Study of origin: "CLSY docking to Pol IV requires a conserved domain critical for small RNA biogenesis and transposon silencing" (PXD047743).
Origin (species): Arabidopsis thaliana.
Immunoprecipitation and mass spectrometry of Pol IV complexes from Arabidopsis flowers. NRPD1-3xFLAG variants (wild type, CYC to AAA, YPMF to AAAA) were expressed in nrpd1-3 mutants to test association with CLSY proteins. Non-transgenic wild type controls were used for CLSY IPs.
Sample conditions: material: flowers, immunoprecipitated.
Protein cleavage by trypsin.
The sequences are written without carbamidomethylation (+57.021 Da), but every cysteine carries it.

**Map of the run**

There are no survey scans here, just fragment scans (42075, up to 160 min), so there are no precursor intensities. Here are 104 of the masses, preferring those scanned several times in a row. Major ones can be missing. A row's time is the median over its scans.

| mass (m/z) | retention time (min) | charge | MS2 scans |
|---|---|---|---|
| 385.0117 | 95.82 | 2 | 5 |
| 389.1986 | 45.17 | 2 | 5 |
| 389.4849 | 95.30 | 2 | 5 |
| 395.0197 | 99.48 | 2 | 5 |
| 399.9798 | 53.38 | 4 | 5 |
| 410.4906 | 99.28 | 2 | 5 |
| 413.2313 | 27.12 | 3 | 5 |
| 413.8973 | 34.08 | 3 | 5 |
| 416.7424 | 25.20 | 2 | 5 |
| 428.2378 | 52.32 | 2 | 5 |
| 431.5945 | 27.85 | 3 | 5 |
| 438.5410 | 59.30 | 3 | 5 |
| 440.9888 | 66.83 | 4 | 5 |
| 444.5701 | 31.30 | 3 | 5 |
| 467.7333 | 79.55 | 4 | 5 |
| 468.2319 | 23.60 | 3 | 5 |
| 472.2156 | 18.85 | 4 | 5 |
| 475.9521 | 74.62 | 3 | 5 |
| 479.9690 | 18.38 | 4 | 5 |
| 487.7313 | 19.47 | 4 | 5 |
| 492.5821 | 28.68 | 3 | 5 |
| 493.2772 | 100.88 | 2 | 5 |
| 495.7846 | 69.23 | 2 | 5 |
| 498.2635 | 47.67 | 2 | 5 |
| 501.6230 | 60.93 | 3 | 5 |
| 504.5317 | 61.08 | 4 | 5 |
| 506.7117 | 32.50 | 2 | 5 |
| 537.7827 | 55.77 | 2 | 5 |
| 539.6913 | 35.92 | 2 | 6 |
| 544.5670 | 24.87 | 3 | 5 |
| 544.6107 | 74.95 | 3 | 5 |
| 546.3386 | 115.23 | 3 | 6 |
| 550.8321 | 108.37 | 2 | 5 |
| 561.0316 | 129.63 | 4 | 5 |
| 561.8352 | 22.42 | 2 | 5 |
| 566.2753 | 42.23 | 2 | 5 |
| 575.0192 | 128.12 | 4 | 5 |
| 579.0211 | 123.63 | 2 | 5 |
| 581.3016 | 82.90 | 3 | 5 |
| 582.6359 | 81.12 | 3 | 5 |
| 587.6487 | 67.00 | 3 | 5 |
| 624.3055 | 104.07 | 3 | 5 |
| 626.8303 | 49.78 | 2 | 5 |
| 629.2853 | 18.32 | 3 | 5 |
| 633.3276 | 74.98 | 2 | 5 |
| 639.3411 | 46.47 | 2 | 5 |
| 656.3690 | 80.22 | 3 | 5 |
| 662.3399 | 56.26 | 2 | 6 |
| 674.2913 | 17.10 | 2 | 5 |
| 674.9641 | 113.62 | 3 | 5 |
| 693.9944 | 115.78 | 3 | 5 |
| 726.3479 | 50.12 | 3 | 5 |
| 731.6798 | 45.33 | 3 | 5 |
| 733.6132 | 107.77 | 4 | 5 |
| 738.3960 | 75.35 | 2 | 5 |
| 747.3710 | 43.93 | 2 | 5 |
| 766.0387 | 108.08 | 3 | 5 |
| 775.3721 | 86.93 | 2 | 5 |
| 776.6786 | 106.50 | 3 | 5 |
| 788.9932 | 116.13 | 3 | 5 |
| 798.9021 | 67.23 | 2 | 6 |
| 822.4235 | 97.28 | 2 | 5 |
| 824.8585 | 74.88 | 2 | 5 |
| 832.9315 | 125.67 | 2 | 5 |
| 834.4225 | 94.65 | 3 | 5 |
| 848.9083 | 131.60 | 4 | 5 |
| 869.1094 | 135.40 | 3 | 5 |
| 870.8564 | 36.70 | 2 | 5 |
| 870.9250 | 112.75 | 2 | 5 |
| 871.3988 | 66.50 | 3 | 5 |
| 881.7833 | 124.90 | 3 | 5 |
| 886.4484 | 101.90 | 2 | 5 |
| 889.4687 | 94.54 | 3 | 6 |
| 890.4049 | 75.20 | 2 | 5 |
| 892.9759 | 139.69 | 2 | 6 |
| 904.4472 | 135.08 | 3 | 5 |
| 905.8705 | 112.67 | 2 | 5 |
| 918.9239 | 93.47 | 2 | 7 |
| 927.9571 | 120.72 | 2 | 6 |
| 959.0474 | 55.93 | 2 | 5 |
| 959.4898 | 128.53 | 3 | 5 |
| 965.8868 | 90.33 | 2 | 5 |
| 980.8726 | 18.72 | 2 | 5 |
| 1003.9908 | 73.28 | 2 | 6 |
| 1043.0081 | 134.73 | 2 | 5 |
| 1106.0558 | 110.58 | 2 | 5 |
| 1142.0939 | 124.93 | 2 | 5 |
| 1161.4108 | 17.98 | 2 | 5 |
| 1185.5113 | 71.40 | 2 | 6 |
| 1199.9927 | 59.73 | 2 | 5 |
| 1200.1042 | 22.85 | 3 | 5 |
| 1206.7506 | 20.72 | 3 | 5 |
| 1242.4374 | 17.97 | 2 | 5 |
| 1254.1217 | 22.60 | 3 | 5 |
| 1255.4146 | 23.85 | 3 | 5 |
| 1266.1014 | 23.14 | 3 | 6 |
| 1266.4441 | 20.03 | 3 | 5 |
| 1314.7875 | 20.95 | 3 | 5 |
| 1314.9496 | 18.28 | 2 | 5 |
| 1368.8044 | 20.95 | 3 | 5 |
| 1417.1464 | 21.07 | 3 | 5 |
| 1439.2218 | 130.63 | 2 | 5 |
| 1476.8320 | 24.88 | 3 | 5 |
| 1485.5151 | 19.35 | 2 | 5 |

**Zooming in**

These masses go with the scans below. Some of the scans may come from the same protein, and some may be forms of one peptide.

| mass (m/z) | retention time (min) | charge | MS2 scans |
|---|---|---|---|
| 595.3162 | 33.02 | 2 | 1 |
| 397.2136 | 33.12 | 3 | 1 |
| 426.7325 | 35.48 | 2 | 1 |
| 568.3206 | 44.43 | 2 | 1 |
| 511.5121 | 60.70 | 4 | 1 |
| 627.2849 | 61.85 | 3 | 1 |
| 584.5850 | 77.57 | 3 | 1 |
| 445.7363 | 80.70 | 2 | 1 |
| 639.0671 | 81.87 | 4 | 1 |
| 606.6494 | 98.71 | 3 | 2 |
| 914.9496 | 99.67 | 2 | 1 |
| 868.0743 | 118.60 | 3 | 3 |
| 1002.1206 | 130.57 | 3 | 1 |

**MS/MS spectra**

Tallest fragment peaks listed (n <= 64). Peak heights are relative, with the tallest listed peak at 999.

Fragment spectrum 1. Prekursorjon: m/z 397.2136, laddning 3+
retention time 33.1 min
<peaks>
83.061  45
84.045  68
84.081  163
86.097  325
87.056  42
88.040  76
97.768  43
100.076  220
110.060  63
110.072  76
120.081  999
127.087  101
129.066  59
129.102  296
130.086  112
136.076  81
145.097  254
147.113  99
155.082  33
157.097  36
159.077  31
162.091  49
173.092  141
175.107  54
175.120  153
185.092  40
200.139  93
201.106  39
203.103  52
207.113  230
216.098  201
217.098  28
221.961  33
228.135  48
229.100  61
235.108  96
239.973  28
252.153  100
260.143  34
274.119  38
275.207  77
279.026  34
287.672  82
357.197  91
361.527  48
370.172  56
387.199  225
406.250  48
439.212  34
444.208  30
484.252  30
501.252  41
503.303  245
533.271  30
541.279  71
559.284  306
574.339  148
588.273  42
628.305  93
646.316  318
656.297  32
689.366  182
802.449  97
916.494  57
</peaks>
Peak assignments:
84.081,imm(K-NH3)
86.097,imm(L/I)
87.056,imm(N)
88.040,imm(D)
129.102,y1-H2O
130.086,y1-NH3
145.097,a2
147.113,y1
155.082,b2-H2O
173.092,b2
252.153,y4++
275.207,y2
287.672,y5++
357.197,PMK internal
370.172,b4-H2O
406.250,y3
444.208,TNLD internal
503.303,y4
574.339,y5
689.366,y6
802.449,y7
916.494,y8
Best hit: ATTNLDAPMKK (confidence 0.99)

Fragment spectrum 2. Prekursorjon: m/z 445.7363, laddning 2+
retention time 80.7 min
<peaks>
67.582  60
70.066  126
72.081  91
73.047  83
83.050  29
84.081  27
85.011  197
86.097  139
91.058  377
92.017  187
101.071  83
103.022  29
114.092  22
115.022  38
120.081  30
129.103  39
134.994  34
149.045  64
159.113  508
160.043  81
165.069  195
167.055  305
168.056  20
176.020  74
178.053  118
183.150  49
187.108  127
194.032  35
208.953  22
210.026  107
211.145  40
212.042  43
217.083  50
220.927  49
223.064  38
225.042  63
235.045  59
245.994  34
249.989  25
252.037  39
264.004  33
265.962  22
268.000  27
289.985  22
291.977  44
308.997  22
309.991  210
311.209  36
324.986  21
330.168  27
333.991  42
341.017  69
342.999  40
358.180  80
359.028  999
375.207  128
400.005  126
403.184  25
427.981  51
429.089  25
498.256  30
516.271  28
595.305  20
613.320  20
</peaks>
Peak assignments:
70.066,imm(P)
84.081,imm(K-NH3)
86.097,imm(L/I)
129.103,y1-H2O
358.180,y3-NH3
375.207,y3
403.184,b4
498.256,b5-H2O
516.271,b5
595.305,b6-H2O
613.320,b6
Best hit: ATETLPMK (confidence 0.90)

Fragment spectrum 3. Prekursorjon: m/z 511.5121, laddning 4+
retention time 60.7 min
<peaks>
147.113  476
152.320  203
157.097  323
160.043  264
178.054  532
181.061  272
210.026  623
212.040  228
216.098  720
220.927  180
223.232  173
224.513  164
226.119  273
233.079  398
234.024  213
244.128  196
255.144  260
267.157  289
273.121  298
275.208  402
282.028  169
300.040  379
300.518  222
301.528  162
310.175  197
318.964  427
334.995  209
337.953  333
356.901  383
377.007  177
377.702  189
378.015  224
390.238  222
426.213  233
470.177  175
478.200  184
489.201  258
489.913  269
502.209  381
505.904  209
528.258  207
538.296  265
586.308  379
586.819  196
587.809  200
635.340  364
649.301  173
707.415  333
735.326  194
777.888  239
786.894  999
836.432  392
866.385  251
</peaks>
Peak assignments:
147.113,y1
216.098,b2
226.119,VGS-H2O internal
244.128,VGS internal
273.121,b3
275.208,y2
390.238,y3
707.415,y6
777.888,y14-H2O++
786.894,y14++
836.432,y15++
Best hit: SQGVVGSQQHDNVGLFDKK (confidence 0.90)

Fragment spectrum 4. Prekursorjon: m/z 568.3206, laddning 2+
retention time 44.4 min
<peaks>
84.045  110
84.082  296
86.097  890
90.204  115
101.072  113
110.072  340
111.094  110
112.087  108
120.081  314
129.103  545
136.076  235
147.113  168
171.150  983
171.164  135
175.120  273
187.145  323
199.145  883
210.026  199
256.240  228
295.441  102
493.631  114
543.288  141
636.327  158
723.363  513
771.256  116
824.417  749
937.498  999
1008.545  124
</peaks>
Peak assignments:
86.097,imm(L/I)
112.087,imm(R-NH3)
171.150,a2
175.120,y1
199.145,b2
636.327,y6
723.363,y7
824.417,y8
937.498,y9
Best hit: VVLTSSSSTVR (confidence 0.99)

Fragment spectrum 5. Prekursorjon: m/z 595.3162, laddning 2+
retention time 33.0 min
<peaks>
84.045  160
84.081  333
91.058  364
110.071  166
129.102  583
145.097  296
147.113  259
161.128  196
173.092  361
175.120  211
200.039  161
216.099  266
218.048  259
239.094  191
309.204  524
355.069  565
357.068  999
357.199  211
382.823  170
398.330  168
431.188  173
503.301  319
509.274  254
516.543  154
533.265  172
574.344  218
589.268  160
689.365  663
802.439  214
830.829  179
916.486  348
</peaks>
The same neutral mass as scan 1, in a different charge state and at about the same time. The peaks in common include that scan's b2, y1, y4, y5, y6 and y8.
Peak assignments:
84.081,imm(K-NH3)
129.102,y1-H2O
145.097,a2
147.113,y1
173.092,b2
503.301,y4
509.274,y9++
574.344,y5
689.365,y6
916.486,y8
Best hit: ATTNLDAPMKK (confidence 0.99)

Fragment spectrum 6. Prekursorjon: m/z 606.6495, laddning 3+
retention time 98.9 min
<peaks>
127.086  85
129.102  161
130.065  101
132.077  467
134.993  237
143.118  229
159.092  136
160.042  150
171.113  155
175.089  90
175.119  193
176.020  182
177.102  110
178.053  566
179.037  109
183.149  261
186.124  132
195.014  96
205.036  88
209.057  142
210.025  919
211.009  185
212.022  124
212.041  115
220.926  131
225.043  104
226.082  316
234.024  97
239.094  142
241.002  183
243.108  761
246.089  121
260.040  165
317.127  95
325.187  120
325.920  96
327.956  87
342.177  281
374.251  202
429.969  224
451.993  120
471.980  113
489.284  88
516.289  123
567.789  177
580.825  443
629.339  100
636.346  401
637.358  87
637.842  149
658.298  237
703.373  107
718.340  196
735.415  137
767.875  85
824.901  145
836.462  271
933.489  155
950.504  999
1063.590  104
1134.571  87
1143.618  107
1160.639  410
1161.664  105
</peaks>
Peak assignments:
143.118,VA-CO internal
171.113,VA internal
175.119,y1
226.082,b2-NH3
243.108,b2
246.089,MN internal
317.127,AMN internal
325.187,NPI internal
342.177,b3
374.251,y3
580.825,y10++
636.346,y5
637.842,y11++
658.298,b6
703.373,y12++
735.415,y6
836.462,y7
950.504,y8
1063.590,y9
1143.618,y10-NH3
1160.639,y10
Best hit: NQVAMNPINTVFDAKR (confidence 0.99)

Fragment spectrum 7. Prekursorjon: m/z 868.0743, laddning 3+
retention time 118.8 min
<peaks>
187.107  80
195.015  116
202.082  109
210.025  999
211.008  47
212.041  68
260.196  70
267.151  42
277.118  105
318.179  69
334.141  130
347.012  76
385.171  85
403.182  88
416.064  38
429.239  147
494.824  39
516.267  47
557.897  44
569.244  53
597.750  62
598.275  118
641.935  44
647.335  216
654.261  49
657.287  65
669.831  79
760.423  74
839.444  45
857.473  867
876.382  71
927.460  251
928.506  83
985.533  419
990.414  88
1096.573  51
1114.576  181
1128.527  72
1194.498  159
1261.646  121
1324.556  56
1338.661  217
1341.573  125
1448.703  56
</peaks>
Peak assignments:
202.082,b2
260.196,y2
277.118,FE internal
334.141,FEG internal
429.239,y8++
569.244,b10++
597.750,b11++
647.335,y6
760.423,y7
857.473,y8
928.506,y9
985.533,y10
990.414,b9
1096.573,y11-H2O
1114.576,y11
1194.498,b11
1261.646,y12
1324.556,b12-NH3
1341.573,b12
1448.703,y14-NH3
Best hit: NSSSKENENFGFFEGAPLSNADLK (confidence 0.99)

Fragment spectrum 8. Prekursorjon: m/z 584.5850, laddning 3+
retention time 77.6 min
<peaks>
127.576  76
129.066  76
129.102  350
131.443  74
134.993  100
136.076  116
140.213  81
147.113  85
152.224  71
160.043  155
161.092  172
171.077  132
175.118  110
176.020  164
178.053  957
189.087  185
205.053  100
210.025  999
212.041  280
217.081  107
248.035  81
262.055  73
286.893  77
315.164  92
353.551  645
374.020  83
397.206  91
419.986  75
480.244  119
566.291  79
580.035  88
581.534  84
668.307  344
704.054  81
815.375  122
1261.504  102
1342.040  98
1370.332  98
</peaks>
Peak assignments:
129.102,y1-H2O
147.113,y1
161.092,a2
171.077,b2-H2O
189.087,b2
315.164,y3-H2O
480.244,y4
668.307,y6
815.375,y7
1261.504,y11
Best hit: TSSSKDDESFGMFEGK (confidence 0.90)

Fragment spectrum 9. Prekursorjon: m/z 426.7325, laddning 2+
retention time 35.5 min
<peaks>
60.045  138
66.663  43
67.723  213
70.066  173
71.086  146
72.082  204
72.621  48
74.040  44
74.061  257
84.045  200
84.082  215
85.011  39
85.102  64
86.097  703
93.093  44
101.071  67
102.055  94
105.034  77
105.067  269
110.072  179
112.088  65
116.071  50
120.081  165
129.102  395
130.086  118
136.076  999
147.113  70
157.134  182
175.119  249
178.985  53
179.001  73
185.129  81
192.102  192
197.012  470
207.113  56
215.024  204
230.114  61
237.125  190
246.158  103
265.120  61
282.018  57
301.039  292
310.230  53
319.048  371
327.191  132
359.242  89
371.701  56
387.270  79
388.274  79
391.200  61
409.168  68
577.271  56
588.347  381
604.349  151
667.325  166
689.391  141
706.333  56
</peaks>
Peak assignments:
74.061,imm(T)
84.045,imm(Q-NH3)
86.097,imm(L/I)
101.071,imm(Q)
112.088,imm(R-NH3)
136.076,imm(Y)
175.119,y1
237.125,a2
246.158,y2
265.120,b2
359.242,y3
588.347,y5
689.391,y6
Best hit: YTTQIAR (confidence 0.95)

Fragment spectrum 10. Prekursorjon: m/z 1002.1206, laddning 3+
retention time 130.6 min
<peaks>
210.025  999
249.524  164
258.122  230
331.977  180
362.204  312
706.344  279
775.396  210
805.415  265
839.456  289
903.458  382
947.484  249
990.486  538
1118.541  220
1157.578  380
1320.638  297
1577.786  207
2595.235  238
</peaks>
Peak assignments:
362.204,y3
706.344,b6
805.415,b7
903.458,y8
947.484,b9
990.486,y9
1118.541,y10
Best hit: SFDDKIVAASSDWDSDFQSADQNLSQK (confidence 0.90)

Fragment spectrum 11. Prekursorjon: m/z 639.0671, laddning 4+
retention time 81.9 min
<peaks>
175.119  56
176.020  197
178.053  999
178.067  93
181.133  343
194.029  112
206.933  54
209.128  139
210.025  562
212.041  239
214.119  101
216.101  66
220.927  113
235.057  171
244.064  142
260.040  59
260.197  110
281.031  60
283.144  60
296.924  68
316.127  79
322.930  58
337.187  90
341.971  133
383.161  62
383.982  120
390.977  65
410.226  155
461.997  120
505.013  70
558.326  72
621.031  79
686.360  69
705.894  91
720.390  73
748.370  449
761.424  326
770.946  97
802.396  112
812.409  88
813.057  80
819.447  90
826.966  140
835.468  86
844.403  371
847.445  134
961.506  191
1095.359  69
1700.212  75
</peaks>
Peak assignments: no assignments
Best hit: none found

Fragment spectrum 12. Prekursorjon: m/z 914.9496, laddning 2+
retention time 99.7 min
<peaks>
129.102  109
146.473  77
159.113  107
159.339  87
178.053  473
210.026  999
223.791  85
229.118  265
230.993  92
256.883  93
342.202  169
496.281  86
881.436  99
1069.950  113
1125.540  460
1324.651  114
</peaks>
Peak assignments:
129.102,y1-H2O
229.118,b2
342.202,b3
496.281,y4
1125.540,y11
Best hit: DLLYAQPADSSTAYVSK (confidence 0.90)

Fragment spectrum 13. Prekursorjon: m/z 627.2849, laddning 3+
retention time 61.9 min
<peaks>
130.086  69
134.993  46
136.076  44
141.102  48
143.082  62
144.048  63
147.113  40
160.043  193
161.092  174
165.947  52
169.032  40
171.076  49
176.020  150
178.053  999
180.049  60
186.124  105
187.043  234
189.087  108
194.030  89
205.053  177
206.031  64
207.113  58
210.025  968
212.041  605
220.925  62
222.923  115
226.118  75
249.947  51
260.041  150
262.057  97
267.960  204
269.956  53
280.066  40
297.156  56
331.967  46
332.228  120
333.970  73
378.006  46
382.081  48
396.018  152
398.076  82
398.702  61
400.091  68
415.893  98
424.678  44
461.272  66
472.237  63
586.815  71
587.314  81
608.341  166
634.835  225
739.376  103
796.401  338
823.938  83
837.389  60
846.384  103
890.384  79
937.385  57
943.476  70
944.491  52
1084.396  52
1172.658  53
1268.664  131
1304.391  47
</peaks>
Against scan 8, this peptide measures about 128.10 Da heavier. Shared peaks include scan 8's b2 and y1. Moved by the same mass: scan 8's y4 to 608.341 (y5 here), y6 to 796.401 (y7 here), y7 to 943.476 (y8 here).
Peak assignments:
130.086,y1-NH3
147.113,y1
161.092,a2
171.076,b2-H2O
189.087,b2
332.228,y3
398.702,y7++
461.272,y4
472.237,y8++
608.341,y5
739.376,y6
796.401,y7
837.389,y15-H2O++
846.384,y15++
937.385,b9
943.476,y8
Best hit: TSSSKDDESFGMFEGKK (confidence 0.99)

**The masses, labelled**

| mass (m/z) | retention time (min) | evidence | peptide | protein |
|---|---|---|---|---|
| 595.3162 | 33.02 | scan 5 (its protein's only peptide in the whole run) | ATTNLDAPMKK | PVA22 (rests on one peptide) |
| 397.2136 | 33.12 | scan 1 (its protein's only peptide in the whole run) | ATTNLDAPMKK | PVA22 (rests on one peptide) |
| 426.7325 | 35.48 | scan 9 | YTTQIAR | CAT8 |
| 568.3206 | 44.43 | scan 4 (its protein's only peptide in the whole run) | VVLTSSSSTVR | TKPR1 (rests on one peptide) |
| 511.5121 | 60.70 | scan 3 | SQGVVGSQQHDNVGLFDKK | F21C20.70 |
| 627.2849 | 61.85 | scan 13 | TSSSKDDESFGMFEGKK | F21C20.70 |
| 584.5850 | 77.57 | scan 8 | TSSSKDDESFGMFEGK | F21C20.70 |
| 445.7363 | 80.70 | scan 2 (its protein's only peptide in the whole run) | ATETLPMK | AP180 (rests on one peptide) |
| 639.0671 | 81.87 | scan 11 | unknown | - |
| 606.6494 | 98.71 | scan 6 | NQVAMNPINTVFDAKR | HSP70-3 |
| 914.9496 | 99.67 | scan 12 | DLLYAQPADSSTAYVSK | F21C20.70 |
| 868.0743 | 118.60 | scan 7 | NSSSKENENFGFFEGAPLSNADLK | F21C20.70 |
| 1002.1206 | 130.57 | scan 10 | SFDDKIVAASSDWDSDFQSADQNLSQK | F21C20.70 |

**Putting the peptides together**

- Scans 3, 7, 8, 10, 12 and 13: 6 peptides of Uncharacterized protein AT4g20720 (F21C20.70, Q9SVH5). These scans cover residues 242-260, 345-361, 387-437 and 464-480 of its 758 residues.